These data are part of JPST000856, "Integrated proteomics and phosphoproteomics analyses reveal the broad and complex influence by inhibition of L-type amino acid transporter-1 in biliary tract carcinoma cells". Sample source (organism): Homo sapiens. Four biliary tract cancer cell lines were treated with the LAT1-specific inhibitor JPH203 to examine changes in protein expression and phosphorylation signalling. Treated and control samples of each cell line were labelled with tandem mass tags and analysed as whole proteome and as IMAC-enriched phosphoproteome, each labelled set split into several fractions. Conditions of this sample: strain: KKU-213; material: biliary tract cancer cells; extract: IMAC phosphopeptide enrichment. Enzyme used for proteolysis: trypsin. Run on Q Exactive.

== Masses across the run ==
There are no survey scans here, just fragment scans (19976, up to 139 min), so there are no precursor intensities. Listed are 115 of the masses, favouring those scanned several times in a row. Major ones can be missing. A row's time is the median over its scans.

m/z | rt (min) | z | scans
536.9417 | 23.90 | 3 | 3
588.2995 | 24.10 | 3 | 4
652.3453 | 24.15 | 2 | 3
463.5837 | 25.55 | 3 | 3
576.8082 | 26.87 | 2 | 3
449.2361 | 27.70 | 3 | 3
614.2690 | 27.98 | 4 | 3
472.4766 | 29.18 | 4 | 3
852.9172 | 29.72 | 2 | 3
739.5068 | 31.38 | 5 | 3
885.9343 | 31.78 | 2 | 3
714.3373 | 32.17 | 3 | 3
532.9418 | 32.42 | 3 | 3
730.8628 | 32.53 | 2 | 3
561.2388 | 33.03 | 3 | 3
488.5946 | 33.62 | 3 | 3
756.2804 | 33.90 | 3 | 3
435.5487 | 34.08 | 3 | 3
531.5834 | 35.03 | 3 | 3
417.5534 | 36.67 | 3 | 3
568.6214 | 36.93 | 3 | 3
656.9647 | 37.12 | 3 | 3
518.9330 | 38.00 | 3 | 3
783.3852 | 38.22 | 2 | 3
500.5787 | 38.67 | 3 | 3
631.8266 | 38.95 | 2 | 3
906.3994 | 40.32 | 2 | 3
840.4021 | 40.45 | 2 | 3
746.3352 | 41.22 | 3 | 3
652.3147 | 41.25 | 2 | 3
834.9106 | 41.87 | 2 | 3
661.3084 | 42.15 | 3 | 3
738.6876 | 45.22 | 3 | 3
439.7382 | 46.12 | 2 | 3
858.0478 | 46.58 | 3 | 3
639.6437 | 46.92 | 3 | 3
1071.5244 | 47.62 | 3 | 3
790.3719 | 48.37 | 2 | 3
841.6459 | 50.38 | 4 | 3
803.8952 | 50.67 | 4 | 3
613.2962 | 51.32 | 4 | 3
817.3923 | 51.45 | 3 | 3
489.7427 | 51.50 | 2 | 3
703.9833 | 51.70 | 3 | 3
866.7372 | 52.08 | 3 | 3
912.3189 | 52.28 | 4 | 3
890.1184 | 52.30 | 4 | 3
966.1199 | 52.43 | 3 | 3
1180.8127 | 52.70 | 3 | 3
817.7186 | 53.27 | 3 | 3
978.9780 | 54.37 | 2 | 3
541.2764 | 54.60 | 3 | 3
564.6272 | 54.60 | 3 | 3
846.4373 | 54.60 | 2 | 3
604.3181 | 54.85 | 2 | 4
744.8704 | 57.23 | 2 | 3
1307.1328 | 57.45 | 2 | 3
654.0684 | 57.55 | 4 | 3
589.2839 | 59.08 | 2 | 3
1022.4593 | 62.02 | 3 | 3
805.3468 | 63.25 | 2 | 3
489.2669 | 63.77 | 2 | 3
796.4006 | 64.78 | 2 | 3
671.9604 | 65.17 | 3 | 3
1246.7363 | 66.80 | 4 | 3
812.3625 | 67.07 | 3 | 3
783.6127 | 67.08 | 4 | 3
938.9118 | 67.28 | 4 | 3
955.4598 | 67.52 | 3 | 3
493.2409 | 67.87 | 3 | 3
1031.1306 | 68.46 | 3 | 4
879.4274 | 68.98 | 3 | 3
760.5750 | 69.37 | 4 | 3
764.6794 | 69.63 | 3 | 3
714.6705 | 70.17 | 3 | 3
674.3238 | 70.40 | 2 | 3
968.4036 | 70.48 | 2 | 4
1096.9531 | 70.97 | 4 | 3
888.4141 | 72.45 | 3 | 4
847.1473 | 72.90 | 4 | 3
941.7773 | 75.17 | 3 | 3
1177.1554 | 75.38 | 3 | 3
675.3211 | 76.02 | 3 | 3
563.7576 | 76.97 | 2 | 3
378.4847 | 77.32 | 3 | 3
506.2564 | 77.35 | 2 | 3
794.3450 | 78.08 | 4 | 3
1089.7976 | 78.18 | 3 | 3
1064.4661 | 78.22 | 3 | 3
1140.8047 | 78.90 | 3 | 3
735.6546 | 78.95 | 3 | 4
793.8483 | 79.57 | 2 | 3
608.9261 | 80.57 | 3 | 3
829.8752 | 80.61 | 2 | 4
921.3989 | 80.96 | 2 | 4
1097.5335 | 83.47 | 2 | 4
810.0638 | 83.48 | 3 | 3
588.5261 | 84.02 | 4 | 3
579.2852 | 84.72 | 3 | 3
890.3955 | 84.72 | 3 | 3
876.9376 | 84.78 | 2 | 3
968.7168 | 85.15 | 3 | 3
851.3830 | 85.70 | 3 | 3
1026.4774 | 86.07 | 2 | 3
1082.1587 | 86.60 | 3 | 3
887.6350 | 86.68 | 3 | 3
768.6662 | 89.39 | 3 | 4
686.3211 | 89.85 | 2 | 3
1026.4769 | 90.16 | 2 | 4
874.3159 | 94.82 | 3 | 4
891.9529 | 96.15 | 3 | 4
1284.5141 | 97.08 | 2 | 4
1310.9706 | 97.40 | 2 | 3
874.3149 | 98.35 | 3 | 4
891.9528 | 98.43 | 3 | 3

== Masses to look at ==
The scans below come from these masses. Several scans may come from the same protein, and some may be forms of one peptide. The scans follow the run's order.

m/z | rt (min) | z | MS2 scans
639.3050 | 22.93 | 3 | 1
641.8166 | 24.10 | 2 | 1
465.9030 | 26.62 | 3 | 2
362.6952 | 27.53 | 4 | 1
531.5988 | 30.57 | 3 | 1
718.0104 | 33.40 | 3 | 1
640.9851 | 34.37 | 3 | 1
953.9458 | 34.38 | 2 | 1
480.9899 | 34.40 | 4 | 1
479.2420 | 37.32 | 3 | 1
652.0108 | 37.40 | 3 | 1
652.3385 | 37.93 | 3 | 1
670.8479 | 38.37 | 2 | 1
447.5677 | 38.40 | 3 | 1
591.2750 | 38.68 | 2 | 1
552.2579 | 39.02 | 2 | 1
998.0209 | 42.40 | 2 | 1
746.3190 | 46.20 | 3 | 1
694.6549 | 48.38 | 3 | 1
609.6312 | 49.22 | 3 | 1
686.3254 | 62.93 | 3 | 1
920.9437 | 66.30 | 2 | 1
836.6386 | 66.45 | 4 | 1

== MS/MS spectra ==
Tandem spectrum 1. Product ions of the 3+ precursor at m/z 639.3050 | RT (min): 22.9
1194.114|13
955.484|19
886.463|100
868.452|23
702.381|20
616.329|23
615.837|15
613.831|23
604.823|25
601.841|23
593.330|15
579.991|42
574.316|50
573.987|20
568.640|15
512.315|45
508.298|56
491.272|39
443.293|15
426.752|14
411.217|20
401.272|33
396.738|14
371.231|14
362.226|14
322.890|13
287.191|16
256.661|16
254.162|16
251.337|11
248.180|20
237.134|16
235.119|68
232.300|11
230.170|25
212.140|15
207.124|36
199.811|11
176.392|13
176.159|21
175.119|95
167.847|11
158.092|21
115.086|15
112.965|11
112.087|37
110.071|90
Putative peptide: [TMT6plex]-GRS[Phospho]PRS[Phospho]PSGHPHVR, fair or [TMT6plex]-GRS[Phospho]PRSPS[Phospho]GHPHVR, speculative
Peak labels under the best match:
886.463  y8
175.119  y1
110.071  imm H
235.119  int. HP
508.298  y4
512.315  b3-H3PO4
491.272  y4-NH3
112.087  imm R-NH3
207.124  int. HP-CO
230.170  tag ion
604.823  y11-H3PO4++
868.452  y8-H2O
158.092  y1-NH3
702.381  y6
955.484  y9-H3PO4
287.191  b1
237.134  int. HV
256.661  b3-H3PO4++
254.162  int. PR
443.293  b2

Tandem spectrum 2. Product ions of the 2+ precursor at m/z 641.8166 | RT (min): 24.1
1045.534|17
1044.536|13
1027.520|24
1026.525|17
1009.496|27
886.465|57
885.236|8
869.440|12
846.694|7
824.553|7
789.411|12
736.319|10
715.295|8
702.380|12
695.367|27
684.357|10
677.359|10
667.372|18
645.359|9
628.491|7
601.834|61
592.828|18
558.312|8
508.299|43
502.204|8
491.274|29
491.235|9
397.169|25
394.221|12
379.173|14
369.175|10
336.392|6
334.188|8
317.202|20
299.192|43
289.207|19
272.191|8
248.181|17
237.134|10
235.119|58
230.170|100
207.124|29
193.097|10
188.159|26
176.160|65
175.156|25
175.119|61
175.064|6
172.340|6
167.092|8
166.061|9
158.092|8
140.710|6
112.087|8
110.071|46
Putative peptide: [TMT6plex]-S[Phospho]PSGHPHVR, firm
Peak labels:
230.170  tag ion
175.119  y1
886.465  y8
110.071  imm H
508.299  y4
491.274  y4-NH3
397.169  b1
592.828  prec-H3PO4++
379.173  int. PSGH
789.411  y7
869.440  y8-NH3
702.380  y6
394.221  y3-NH3
369.175  a1
677.359  b5-H3PO4
645.359  y5
158.092  y1-NH3
334.188  int. PHV
112.087  imm R-NH3

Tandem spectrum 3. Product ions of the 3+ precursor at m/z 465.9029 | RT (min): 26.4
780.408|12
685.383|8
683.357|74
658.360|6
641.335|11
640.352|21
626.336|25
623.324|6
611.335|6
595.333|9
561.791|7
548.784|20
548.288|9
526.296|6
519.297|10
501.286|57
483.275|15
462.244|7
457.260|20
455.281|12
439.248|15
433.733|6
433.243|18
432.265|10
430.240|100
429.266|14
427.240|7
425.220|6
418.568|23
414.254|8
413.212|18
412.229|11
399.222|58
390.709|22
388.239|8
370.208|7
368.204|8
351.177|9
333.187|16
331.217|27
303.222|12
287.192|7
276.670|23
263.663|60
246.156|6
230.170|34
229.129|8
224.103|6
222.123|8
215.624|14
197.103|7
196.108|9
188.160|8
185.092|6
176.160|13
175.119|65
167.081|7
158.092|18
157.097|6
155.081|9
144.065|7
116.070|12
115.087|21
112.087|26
Putative peptide: [TMT6plex]-TTS[Phospho]PGGRPSAR, firm
Peak labels:
430.240  y4
683.357  y7-NH3
175.119  y1
399.222  y8++
501.286  b3-H3PO4
230.170  tag ion
331.217  b1
112.087  imm R-NH3
626.336  y6-NH3
390.709  y8-NH3++
158.092  y1-NH3
413.212  y4-NH3
433.243  prec-H3PO4+++
333.187  y3
483.275  b8-H3PO4++
215.624  y4++
780.408  y8-NH3
303.222  a1
412.229  y4-H2O
432.265  b2
155.081  int. PG
229.129  y2-NH3
414.254  b2-H2O
368.204  int. PGGR
167.081  int. PS-H2O
246.156  y2
157.097  int. PS-CO
185.092  int. PS
433.733  y9-H3PO4++

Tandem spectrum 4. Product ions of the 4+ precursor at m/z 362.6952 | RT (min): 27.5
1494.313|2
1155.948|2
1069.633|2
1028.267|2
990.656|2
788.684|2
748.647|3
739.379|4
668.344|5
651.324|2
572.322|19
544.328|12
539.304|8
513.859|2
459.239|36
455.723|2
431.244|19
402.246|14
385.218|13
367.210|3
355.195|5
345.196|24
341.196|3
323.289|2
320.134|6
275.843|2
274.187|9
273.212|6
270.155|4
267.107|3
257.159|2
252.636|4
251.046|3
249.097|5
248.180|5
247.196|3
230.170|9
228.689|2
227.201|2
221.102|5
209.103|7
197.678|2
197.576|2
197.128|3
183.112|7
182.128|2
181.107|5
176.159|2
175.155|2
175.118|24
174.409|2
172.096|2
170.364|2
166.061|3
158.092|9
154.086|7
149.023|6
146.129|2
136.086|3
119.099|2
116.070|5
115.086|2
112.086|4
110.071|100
Putative peptide: [TMT6plex]-DNIHAEHQVR, firm
Peak labels:
110.071  imm H
459.239  b2
345.196  b1
175.118  y1
431.244  a2
572.322  b3
402.246  y3
385.218  y3-NH3
544.328  a3
274.187  y2
158.092  y1-NH3
230.170  tag ion
539.304  y4
209.103  int. HA
668.344  y5
249.097  int. EH-H2O
355.195  b4++
181.107  int. HA-CO
739.379  y6
112.086  imm R-NH3
270.155  y4++
267.107  int. EH
651.324  y5-NH3
257.159  y2-NH3

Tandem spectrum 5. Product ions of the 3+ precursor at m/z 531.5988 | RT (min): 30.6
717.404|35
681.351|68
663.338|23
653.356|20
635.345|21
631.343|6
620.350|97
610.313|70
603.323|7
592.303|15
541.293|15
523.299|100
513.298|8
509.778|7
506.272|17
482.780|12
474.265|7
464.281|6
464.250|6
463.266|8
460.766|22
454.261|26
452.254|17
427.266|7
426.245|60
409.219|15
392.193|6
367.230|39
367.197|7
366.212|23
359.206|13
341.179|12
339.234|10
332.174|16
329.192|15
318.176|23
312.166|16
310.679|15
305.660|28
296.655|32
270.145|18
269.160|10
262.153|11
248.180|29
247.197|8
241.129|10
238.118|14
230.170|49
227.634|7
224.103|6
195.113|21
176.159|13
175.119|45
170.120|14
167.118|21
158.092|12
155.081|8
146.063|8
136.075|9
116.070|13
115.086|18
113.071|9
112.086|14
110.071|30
Putative peptide: [TMT6plex]-HSSS[Phospho]APPPPPPGR, good or [TMT6plex]-HSS[Phospho]SAPPPPPPGR, speculative
Peak labels under the best match:
523.299  y5
620.350  y6
610.313  b4-H3PO4
681.351  b5-H3PO4
426.245  y4
230.170  tag ion
175.119  y1
367.230  b1
717.404  y7
110.071  imm H
305.660  b4-H3PO4++
454.261  b2
167.118  int. PP-CO
195.113  int. PP
506.272  y5-NH3
312.166  y3-NH3
409.219  y4-NH3
329.192  y3
310.679  y6++
541.293  b3
112.086  imm R-NH3
359.206  y7++
158.092  y1-NH3
341.179  b5-H3PO4++
262.153  y5++
339.234  a1
513.298  a3
155.081  int. PG
603.323  y6-NH3
227.634  b2++

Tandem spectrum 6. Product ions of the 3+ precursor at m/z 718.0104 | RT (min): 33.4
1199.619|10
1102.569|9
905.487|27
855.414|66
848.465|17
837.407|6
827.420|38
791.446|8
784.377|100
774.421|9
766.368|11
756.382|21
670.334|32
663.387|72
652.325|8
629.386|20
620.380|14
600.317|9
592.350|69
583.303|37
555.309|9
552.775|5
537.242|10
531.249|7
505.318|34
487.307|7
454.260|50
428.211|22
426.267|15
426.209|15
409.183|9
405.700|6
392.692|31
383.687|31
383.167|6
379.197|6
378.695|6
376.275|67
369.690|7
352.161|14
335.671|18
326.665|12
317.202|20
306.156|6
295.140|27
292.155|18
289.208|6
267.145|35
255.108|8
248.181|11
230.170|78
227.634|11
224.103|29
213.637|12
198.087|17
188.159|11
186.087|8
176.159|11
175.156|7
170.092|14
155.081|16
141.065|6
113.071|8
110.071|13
Putative peptide: [TMT6plex]-SHESNAPGS[Phospho]AGGQASEK[TMT6plex], firm
Peak labels:
784.377  b5
230.170  tag ion
663.387  y4
592.350  y3
376.275  y1
855.414  b6
454.260  b2
827.420  a6
583.303  b3
505.318  y2
670.334  b4
392.692  b5++
383.687  b5-H2O++
905.487  y7
428.211  b6++
756.382  a5
317.202  b1
292.155  b3++
335.671  b4++
848.465  y6
155.081  int. PG
426.267  a2
110.071  imm H
326.665  b4-H2O++
766.368  b5-H2O
227.634  b2++
1199.619  y11-H3PO4
1102.569  y10-H3PO4
600.317  y11-H3PO4++
774.421  y5-NH3
555.309  a3
186.087  int. NA
652.325  b4-H2O
791.446  y5
487.307  y2-H2O
837.407  b6-H2O
289.208  a1

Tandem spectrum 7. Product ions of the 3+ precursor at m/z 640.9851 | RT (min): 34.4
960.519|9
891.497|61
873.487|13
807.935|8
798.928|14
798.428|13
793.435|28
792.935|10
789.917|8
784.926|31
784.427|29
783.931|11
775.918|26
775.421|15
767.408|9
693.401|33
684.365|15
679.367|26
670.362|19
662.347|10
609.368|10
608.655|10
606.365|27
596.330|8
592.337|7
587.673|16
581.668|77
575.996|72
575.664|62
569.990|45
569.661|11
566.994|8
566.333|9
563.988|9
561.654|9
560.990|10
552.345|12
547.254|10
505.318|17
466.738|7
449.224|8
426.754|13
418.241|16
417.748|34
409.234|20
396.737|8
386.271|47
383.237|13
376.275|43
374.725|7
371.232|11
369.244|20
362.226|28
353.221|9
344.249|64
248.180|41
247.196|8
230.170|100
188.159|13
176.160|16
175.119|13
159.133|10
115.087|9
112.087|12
Putative peptide: [TMT6plex]-RPS[Phospho]GRS[Phospho]PTSTEK[TMT6plex], good or [TMT6plex]-RPS[Phospho]GRSPT[Phospho]STEK[TMT6plex], speculative
Peak labels under the best match:
230.170  tag ion
891.497  y6
386.271  b1
376.275  y1
693.401  y4
606.365  y3
505.318  y2
383.237  b5-H3PO4++
873.487  y6-H2O
552.345  b3-H3PO4
112.087  imm R-NH3
609.368  b4-H3PO4
960.519  y7-H3PO4
466.738  b6-H3PO4++

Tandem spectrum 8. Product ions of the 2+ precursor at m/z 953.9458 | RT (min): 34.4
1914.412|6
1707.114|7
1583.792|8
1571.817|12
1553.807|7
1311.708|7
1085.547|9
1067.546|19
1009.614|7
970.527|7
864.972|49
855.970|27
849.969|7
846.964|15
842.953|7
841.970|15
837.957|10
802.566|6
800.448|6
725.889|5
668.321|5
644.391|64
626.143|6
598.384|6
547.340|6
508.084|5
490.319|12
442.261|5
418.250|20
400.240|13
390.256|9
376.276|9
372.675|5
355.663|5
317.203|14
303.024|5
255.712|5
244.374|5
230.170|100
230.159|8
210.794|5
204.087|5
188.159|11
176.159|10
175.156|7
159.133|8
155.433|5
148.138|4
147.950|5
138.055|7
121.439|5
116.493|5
Putative peptide: [TMT6plex]-STPGS[Phospho]NRSS[Phospho]PGNK[TMT6plex], tentative or [TMT6plex]-ST[Phospho]PGSNRSS[Phospho]PGNK[TMT6plex], speculative or [TMT6plex]-STPGS[Phospho]NRS[Phospho]SPGNK[TMT6plex], speculative or [TMT6plex]-ST[Phospho]PGSNRS[Phospho]SPGNK[TMT6plex], speculative
Peak labels under the best match:
230.170  tag ion
644.391  y4
418.250  b2
317.203  b1
400.240  b2-H2O
490.319  y2
376.276  y1
390.256  a2
800.448  y6-H3PO4
547.340  y3

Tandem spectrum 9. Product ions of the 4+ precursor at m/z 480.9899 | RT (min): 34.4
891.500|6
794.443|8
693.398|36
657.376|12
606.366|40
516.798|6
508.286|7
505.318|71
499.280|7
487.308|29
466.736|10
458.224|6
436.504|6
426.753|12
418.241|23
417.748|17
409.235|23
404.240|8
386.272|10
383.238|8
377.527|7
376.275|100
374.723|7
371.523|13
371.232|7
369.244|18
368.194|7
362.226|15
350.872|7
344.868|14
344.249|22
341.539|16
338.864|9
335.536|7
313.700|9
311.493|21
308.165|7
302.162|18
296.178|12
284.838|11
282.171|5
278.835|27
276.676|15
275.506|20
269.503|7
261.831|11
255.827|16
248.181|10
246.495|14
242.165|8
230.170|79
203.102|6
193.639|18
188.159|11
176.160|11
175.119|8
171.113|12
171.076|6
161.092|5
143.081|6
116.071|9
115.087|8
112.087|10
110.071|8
The same neutral mass as scan 7, in a different charge state and at about the same time. The peaks in common include that scan's b1, y1, y2, y3, y4 and y6.
Putative peptide: [TMT6plex]-RPS[Phospho]GRS[Phospho]PTSTEK[TMT6plex], good
Peak labels:
376.275  y1
230.170  tag ion
505.318  y2
606.366  y3
693.398  y4
487.308  y2-H2O
193.639  b1++
276.676  b3-H3PO4++
112.087  imm R-NH3
386.272  b1
466.736  b6-H3PO4++
383.238  b5-H3PO4++
794.443  y5
242.165  b2++
891.500  y6

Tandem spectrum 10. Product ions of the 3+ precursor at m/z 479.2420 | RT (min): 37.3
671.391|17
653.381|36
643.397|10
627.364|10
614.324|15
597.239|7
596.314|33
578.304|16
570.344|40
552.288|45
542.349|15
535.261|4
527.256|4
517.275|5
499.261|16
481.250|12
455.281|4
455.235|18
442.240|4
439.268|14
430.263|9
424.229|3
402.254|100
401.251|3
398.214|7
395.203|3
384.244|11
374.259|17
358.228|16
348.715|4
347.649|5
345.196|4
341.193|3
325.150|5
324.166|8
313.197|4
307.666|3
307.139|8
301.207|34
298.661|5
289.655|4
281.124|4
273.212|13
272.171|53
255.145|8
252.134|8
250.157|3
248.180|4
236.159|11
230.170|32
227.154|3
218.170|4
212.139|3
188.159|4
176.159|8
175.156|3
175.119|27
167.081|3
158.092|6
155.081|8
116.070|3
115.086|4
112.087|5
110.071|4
Putative peptide: [TMT6plex]-ATPATAPGTS[Phospho]PR, good
Peak labels:
402.254  b2
272.171  y2
570.344  b4
653.381  b5-H2O
301.207  b1
596.314  y6-H3PO4
230.170  tag ion
175.119  y1
671.391  b5
374.259  a2
499.261  y5-H3PO4
542.349  a4
273.212  a1
384.244  b2-H2O
643.397  a5
155.081  int. PG
255.145  y2-NH3
597.239  y5
158.092  y1-NH3
298.661  y6-H3PO4++
112.087  imm R-NH3
347.649  y6++
442.240  y4-H3PO4
341.193  y3-H3PO4

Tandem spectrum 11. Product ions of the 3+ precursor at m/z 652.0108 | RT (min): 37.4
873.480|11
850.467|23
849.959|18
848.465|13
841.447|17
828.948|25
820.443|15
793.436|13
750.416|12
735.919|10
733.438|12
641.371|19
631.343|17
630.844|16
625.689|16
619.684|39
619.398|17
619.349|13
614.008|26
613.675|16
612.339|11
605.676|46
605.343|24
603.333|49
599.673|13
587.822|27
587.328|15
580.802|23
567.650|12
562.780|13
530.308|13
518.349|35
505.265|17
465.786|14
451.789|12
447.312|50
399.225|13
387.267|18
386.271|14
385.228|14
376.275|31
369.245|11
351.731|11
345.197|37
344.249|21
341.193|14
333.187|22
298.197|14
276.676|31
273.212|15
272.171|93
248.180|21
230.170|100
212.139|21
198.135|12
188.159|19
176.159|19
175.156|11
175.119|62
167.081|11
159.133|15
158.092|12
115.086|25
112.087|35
Putative peptide: [TMT6plex]-DK[TMT6plex]VEENSVRS[Phospho]PR, firm
Peak labels:
230.170  tag ion
272.171  y2
175.119  y1
345.197  b1
112.087  imm R-NH3
631.343  b7++ iso1
630.844  b7++
587.328  b6++
465.786  b4++
341.193  y3-H3PO4
619.349  prec-H3PO4+++
530.308  b5++
399.225  y7-H3PO4++
158.092  y1-NH3
351.731  b2++

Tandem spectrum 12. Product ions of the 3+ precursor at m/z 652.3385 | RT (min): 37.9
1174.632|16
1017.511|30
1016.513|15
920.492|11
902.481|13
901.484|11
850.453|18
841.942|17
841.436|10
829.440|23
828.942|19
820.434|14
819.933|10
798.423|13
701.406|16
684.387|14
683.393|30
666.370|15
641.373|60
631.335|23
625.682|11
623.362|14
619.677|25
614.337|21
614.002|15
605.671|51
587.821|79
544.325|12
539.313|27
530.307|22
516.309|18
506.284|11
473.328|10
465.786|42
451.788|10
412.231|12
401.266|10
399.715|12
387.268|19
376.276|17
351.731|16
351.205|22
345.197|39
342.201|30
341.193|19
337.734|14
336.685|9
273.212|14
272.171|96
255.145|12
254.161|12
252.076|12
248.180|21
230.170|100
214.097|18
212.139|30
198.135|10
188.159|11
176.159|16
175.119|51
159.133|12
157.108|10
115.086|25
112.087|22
Relative to scan 11, this peptide measures about 0.98 Da heavier. The peaks in common include scan 11's b1, b2++, b4++, b5++, y1 and y2. Shifted by that mass, divided by the ion's charge: that scan's b6++ to 587.821.
Putative peptide: [TMT6plex]-DK[TMT6plex]VEEN[Deamidated]S[Phospho]VRSPR, good
Peak labels:
230.170  tag ion
272.171  y2
587.821  b6++
175.119  y1
465.786  b4++
345.197  b1
683.393  y6-H3PO4
342.201  y6-H3PO4++
619.677  prec-H3PO4+++
530.307  b5++
112.087  imm R-NH3
341.193  y3-H2O
351.731  b2++
1174.632  b6
798.423  y7-H3PO4
399.715  y7-H3PO4++
255.145  y2-NH3
254.161  y2-H2O
157.108  y1-H2O
401.266  b3++

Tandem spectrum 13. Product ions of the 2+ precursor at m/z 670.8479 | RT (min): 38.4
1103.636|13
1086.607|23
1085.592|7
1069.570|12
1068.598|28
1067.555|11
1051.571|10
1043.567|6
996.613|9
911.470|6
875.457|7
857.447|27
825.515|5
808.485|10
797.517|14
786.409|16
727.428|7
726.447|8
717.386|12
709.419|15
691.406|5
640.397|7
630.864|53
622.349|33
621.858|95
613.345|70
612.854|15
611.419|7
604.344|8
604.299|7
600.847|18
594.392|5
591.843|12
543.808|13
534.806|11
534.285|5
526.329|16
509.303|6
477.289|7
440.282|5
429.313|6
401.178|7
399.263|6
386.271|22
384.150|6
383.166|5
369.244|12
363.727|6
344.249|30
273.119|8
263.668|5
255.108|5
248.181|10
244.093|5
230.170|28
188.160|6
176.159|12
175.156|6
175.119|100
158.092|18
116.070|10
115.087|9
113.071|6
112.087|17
Putative peptide: [TMT6plex]-RAS[Phospho]LSVQDR, good
Peak labels:
175.119  y1
621.858  prec-H3PO4++
1068.598  b8-H3PO4
230.170  tag ion
857.447  y8-H3PO4
386.271  b1
158.092  y1-NH3
112.087  imm R-NH3
526.329  b3-H3PO4
786.409  y7-H3PO4
717.386  y6
534.806  b8-H3PO4++
726.447  b5-H3PO4
273.119  y2-NH3
401.178  y3-NH3
477.289  b7-H3PO4++
604.299  y5
429.313  a2
363.727  b5-H3PO4++
440.282  b2-NH3
244.093  int. QD
825.515  b6-H3PO4

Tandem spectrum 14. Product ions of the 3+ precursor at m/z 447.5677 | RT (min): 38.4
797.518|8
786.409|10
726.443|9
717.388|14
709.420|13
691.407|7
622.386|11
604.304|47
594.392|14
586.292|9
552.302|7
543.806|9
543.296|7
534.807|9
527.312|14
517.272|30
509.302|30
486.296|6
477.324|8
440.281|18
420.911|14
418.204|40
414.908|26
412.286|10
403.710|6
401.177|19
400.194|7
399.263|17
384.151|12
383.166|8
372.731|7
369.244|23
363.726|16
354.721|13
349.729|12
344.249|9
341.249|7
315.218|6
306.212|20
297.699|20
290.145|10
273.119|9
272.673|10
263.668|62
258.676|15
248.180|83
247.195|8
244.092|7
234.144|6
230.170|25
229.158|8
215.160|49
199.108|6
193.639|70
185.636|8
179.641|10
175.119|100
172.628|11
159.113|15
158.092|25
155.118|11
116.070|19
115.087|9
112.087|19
Same neutral mass as scan 13, in a different charge state and at about the same time. Shared peaks include scan 13's y1, y5 and y6.
Putative peptide: [TMT6plex]-RAS[Phospho]LSVQDR, firm
Peak labels:
175.119  y1
193.639  b1++
263.668  b3-H3PO4++
604.304  y5
418.204  y3
517.272  y4
414.908  prec-H3PO4+++
158.092  y1-NH3
230.170  tag ion
112.087  imm R-NH3
401.177  y3-NH3
440.281  b2-NH3
363.726  b5-H3PO4++
717.388  y6
290.145  y2
786.409  y7-H3PO4
586.292  y5-H2O
273.119  y2-NH3
726.443  b5-H3PO4
534.807  b8-H3PO4++
229.158  b2++
244.092  int. QD
400.194  y3-H2O
403.710  b5-H2O++

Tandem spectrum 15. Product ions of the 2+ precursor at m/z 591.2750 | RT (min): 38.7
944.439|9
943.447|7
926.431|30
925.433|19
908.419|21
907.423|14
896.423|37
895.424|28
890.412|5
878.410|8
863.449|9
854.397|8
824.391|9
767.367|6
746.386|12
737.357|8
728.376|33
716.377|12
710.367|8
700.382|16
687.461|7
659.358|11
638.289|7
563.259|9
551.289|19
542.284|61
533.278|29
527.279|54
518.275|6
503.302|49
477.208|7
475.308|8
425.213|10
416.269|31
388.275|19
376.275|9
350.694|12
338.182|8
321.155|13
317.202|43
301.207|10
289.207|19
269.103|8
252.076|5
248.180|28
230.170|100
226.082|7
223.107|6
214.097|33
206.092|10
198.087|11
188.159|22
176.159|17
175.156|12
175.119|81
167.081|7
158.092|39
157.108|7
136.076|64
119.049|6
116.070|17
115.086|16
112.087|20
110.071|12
Putative peptide: [TMT6plex]-SVSSS[Phospho]SYR, tentative or [TMT6plex]-SVSS[Phospho]SSYR, speculative
Peak labels under the best match:
230.170  tag ion
175.119  y1
136.076  imm Y
542.284  prec-H3PO4++
503.302  b3
317.202  b1
158.092  y1-NH3
416.269  b2
112.087  imm R-NH3
289.207  a1
388.275  a2
321.155  y2-NH3
746.386  b6-H3PO4
659.358  b5-H3PO4
425.213  y3
338.182  y2
475.308  a3
157.108  y1-H2O
767.367  y7-H3PO4

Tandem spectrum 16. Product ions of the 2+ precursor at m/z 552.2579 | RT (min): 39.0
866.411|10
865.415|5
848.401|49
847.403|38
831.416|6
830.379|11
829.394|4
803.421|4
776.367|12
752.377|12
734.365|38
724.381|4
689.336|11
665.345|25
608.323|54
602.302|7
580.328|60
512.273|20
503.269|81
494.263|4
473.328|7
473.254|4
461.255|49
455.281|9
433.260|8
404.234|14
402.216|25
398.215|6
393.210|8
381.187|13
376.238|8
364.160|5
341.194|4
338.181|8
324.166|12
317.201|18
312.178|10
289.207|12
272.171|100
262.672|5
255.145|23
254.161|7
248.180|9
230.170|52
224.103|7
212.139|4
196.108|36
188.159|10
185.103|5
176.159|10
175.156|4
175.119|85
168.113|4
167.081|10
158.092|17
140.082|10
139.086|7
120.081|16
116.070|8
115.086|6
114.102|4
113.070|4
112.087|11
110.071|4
Putative peptide: [TMT6plex]-SSGFGS[Phospho]PR, firm
Peak labels:
272.171  y2
175.119  y1
503.269  prec-H3PO4++
580.328  a4
608.323  b4
230.170  tag ion
461.255  b3
734.365  b6-H3PO4
665.345  b5
255.145  y2-NH3
317.201  b1
158.092  y1-NH3
120.081  imm F
404.234  b2
289.207  a1
689.336  y7-H3PO4
112.087  imm R-NH3
376.238  a2
433.260  a3
602.302  y6-H3PO4
254.161  y2-H2O
831.416  b7-H3PO4
398.215  y4-H3PO4
341.194  y3-H3PO4

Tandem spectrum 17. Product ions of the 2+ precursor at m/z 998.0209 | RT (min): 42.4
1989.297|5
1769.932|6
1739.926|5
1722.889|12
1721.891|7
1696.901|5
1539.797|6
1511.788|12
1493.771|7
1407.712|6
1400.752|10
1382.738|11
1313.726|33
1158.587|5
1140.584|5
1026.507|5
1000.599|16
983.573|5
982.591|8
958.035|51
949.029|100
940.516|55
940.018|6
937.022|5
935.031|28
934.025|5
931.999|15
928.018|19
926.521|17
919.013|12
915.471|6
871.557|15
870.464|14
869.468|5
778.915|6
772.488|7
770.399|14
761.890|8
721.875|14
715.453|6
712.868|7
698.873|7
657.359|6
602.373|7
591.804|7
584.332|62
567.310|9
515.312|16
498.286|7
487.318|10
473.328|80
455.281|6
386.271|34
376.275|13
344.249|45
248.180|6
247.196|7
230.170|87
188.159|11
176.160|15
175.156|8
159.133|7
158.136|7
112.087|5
Putative peptide: [TMT6plex]-RES[Phospho]PSEERLEPK[TMT6plex], firm
Peak labels:
949.029  prec-H3PO4++
230.170  tag ion
473.328  y2
584.332  b3-H3PO4
386.271  b1
1313.726  y9
1000.599  y6
515.312  b2
871.557  y5
376.275  y1
1511.788  y11-H3PO4
1382.738  y10-H3PO4
487.318  a2
982.591  y6-H2O
712.868  b10-H3PO4++
498.286  b2-NH3
602.373  y3
591.804  b8-H3PO4++
715.453  y4
112.087  imm R-NH3
1026.507  b7-H3PO4
983.573  y6-NH3

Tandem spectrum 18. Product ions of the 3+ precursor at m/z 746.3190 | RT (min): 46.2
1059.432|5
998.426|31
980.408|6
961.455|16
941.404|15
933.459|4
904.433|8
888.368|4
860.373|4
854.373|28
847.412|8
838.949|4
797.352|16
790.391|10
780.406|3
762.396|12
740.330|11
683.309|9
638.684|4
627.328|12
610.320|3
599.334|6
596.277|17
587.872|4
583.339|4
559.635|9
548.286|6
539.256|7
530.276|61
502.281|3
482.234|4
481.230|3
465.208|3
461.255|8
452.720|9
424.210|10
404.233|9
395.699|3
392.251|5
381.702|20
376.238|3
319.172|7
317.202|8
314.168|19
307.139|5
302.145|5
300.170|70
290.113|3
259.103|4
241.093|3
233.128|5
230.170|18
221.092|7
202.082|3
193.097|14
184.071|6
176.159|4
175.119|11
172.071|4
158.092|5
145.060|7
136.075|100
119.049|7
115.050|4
Putative peptide: unassigned

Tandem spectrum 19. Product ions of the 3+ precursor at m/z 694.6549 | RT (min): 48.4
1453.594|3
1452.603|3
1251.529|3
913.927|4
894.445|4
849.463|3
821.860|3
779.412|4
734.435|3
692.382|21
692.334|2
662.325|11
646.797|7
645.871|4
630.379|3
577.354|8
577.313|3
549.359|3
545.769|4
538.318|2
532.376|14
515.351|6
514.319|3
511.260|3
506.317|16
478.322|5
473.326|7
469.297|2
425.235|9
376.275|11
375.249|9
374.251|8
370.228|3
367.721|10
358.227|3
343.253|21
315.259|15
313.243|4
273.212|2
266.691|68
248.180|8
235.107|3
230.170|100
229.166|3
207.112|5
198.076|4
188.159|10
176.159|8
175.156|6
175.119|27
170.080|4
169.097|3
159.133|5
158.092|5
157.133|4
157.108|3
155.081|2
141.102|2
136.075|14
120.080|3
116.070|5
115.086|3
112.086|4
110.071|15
Putative peptide: [TMT6plex]-LYADSDS[Phospho]GDDSDK[TMT6plex]R, firm
Peak labels:
230.170  tag ion
266.691  y2++
175.119  y1
343.253  b1
692.382  b4
506.317  b2
315.259  a1
136.075  imm Y
532.376  y2
367.721  y4++
425.235  y5++
577.354  b3
646.797  y10-H3PO4++
515.351  y2-NH3
158.092  y1-NH3
478.322  a2
207.112  int. YA-CO
779.412  b5
112.086  imm R-NH3
894.445  b6
545.769  y8-H3PO4++
511.260  y7++
849.463  y5
734.435  y4
1452.603  b12-H3PO4
235.107  int. YA
630.379  y3-NH3
549.359  a3
157.108  y1-H2O

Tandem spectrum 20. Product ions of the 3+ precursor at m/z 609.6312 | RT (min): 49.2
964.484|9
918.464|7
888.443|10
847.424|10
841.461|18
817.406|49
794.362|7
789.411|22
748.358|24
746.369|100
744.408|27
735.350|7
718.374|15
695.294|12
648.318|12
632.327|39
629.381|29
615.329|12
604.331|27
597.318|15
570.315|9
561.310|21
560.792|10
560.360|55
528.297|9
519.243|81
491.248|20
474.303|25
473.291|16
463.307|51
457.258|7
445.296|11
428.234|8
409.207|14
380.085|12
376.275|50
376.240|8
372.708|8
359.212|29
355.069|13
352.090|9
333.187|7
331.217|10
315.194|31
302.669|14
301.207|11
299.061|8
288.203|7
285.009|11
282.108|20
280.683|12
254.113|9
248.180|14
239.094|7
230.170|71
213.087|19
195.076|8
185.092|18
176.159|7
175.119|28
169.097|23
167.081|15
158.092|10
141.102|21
Putative peptide: [TMT6plex]-EC[Carbamidomethyl]INAAPDS[Phospho]PSK[TMT6plex], firm
Peak labels:
746.369  b4
519.243  b2
230.170  tag ion
560.360  y3
463.307  y2
376.275  y1
817.406  b5
632.327  b3
315.194  y4-H3PO4++
629.381  y4-H3PO4
359.212  b1
744.408  y5-H3PO4
604.331  a3
169.097  int. AP
789.411  a5
141.102  int. AP-CO
491.248  a2
213.087  int. PD
185.092  int. PS
841.461  y6-H3PO4
167.081  int. PS-H2O
718.374  a4
380.085  int. PDS[Phospho]
280.683  y3++
445.296  y2-H2O
331.217  a1
888.443  b6
352.090  int. S[Phospho]PS
372.708  y5-H3PO4++

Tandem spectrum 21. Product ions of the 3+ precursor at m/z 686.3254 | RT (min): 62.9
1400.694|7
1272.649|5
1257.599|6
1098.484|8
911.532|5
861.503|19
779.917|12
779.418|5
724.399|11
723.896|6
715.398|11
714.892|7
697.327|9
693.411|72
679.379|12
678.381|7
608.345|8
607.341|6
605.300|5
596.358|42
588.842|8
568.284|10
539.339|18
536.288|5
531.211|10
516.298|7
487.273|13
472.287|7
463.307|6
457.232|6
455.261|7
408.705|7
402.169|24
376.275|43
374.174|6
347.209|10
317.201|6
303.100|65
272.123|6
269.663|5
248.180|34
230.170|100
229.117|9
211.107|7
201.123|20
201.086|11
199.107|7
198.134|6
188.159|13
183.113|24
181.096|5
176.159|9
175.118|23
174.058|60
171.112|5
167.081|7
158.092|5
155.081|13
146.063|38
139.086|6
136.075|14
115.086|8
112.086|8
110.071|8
Putative peptide: [Acetyl]-MEVEAAEARS[Phospho]PAPGYK[TMT6plex], firm
Peak labels:
230.170  tag ion
693.411  y4
303.100  b2
174.058  b1
376.275  y1
596.358  y3
146.063  a1
402.169  b3
201.123  int. EV-CO
861.503  y6
539.339  y2
136.075  imm Y
155.081  int. PG
679.379  y11-H3PO4++
201.086  int. EA
715.398  y12-H3PO4++ iso1
347.209  y4++
531.211  b4
229.117  int. EV
112.086  imm R-NH3
1098.484  b10-H3PO4
211.107  int. EV-H2O
714.892  y12-H3PO4++
272.123  int. EAA
374.174  a3
779.418  y13-H3PO4++

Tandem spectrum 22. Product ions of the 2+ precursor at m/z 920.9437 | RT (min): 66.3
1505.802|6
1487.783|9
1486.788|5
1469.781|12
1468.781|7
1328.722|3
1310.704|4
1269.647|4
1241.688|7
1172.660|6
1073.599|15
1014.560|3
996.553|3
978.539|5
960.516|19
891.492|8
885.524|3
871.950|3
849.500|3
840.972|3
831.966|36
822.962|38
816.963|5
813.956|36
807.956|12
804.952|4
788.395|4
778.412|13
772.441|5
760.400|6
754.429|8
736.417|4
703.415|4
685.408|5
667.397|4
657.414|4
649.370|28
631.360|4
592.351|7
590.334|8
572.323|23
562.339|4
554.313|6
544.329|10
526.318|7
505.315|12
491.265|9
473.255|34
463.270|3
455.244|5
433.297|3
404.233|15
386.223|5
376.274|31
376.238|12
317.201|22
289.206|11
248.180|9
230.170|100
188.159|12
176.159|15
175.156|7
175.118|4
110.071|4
Putative peptide: [TMT6plex]-SSS[Phospho]VLS[Phospho]LEGSEK[TMT6plex], good
Peak labels:
230.170  tag ion
473.255  b3-H3PO4
376.274  y1
649.370  y4
572.323  b4-H3PO4
317.201  b1
960.516  y7-H3PO4
404.233  b2
1073.599  y8-H3PO4
778.412  y5
376.238  a2
505.315  y2
289.206  a1
891.492  y6
592.351  y3
760.400  y5-H2O
1172.660  y9-H3PO4
386.223  b2-H2O
685.408  b5-H3PO4
631.360  y4-H2O
871.950  prec-H3PO4++

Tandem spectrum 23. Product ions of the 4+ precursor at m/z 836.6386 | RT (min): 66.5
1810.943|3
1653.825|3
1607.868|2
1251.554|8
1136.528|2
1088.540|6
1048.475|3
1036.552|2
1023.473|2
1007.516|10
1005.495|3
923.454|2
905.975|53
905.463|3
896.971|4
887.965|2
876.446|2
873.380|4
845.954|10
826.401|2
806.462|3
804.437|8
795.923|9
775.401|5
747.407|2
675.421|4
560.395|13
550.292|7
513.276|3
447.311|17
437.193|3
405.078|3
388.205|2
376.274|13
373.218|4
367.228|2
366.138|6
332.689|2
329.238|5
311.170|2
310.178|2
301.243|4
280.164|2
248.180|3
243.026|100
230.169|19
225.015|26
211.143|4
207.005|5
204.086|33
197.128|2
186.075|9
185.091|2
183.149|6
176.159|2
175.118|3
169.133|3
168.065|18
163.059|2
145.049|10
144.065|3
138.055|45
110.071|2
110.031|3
Putative peptide: [TMT6plex]-VNETEMDIAK[TMT6plex], glycosylated (about 1736 Da of glycan, composition uncertain), good
Peak labels:
905.975  Y1++
138.055  oxonium HexNAc fragment
204.086  oxonium HexNAc
230.169  tag ion
168.065  oxonium HexNAc-2H2O
447.311  y2
560.395  y3
376.274  y1
1007.516  Y2++
186.075  oxonium HexNAc-H2O
804.437  Y0++
366.138  oxonium HexHexNAc
1088.540  Y3++
329.238  b1
675.421  y4
301.243  a1
1048.475  b7
144.065  oxonium HexNAc fragment
806.462  y5
1810.943  Y1
1036.552  y7
1607.868  Y0

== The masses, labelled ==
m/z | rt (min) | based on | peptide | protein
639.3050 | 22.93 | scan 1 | [TMT6plex]-GRS[Phospho]PRS[Phospho]PSGHPHVR (site uncertain) | PALLD
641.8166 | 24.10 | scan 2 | [TMT6plex]-S[Phospho]PSGHPHVR | PALLD
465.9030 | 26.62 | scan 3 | [TMT6plex]-TTS[Phospho]PGGRPSAR | PLEKHG3
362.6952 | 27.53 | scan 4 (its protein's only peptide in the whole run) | [TMT6plex]-DNIHAEHQVR | PUM1 (rests on one peptide)
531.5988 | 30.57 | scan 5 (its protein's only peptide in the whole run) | [TMT6plex]-HSSS[Phospho]APPPPPPGR (site uncertain) | WIPF2 (rests on one peptide)
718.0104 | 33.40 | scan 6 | [TMT6plex]-SHESNAPGS[Phospho]AGGQASEK[TMT6plex] | MIDEAS
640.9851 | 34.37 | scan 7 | [TMT6plex]-RPS[Phospho]GRS[Phospho]PTSTEK[TMT6plex] (site uncertain) | PLEKHG3
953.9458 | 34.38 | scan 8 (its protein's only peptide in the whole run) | [TMT6plex]-STPGS[Phospho]NRSS[Phospho]PGNK[TMT6plex] (site uncertain) | ZNF185 (or a close relative) (rests on one peptide)
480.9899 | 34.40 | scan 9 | [TMT6plex]-RPS[Phospho]GRS[Phospho]PTSTEK[TMT6plex] | PLEKHG3
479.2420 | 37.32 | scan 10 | [TMT6plex]-ATPATAPGTS[Phospho]PR | AGAP3
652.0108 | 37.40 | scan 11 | [TMT6plex]-DK[TMT6plex]VEENSVRS[Phospho]PR | PHF3
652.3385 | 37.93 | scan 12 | [TMT6plex]-DK[TMT6plex]VEEN[Deamidated]S[Phospho]VRSPR | PHF3
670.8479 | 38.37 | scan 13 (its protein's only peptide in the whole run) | [TMT6plex]-RAS[Phospho]LSVQDR | PARP10 (rests on one peptide)
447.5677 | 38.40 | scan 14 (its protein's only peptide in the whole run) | [TMT6plex]-RAS[Phospho]LSVQDR | PARP10 (rests on one peptide)
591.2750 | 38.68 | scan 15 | [TMT6plex]-SVSSS[Phospho]SYR (site uncertain) | VIM
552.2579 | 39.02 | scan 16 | [TMT6plex]-SSGFGS[Phospho]PR | PLEKHG3
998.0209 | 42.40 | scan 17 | [TMT6plex]-RES[Phospho]PSEERLEPK[TMT6plex] | MIDEAS
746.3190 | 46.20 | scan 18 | unlabelled | -
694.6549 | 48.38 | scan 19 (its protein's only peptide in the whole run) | [TMT6plex]-LYADSDS[Phospho]GDDSDK[TMT6plex]R | KIF1C (rests on one peptide)
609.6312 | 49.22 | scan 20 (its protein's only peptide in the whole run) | [TMT6plex]-EC[Carbamidomethyl]INAAPDS[Phospho]PSK[TMT6plex] | BRAP (rests on one peptide)
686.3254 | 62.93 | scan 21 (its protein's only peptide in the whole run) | [Acetyl]-MEVEAAEARS[Phospho]PAPGYK[TMT6plex] | ZNF668 (rests on one peptide)
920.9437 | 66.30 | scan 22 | [TMT6plex]-SSS[Phospho]VLS[Phospho]LEGSEK[TMT6plex] | PLEKHG3
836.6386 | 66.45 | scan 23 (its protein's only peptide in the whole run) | [TMT6plex]-VNETEMDIAK[TMT6plex] with an N-glycan of about 1736 Da, composition not settled | CREG1 (rests on one peptide)

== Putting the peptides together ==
- Scans 1 and 2: 2 peptides of Palladin (PALLD, Q8WX93). These scans cover residues 1099-1112 of its 1383 residues.
- Scans 3, 7, 9, 16 and 22: 4 peptides of Pleckstrin homology domain-containing family G member 3 (PLEKHG3, A1L390). These scans cover residues 483-494, 626-633, 638-649 and 1026-1036 of its 1219 residues.
- Scans 6 and 17: 2 peptides of Mitotic deacetylase-associated SANT domain protein (MIDEAS, Q6PJG2). These scans cover residues 921-932 and 988-1004 of its 1045 residues.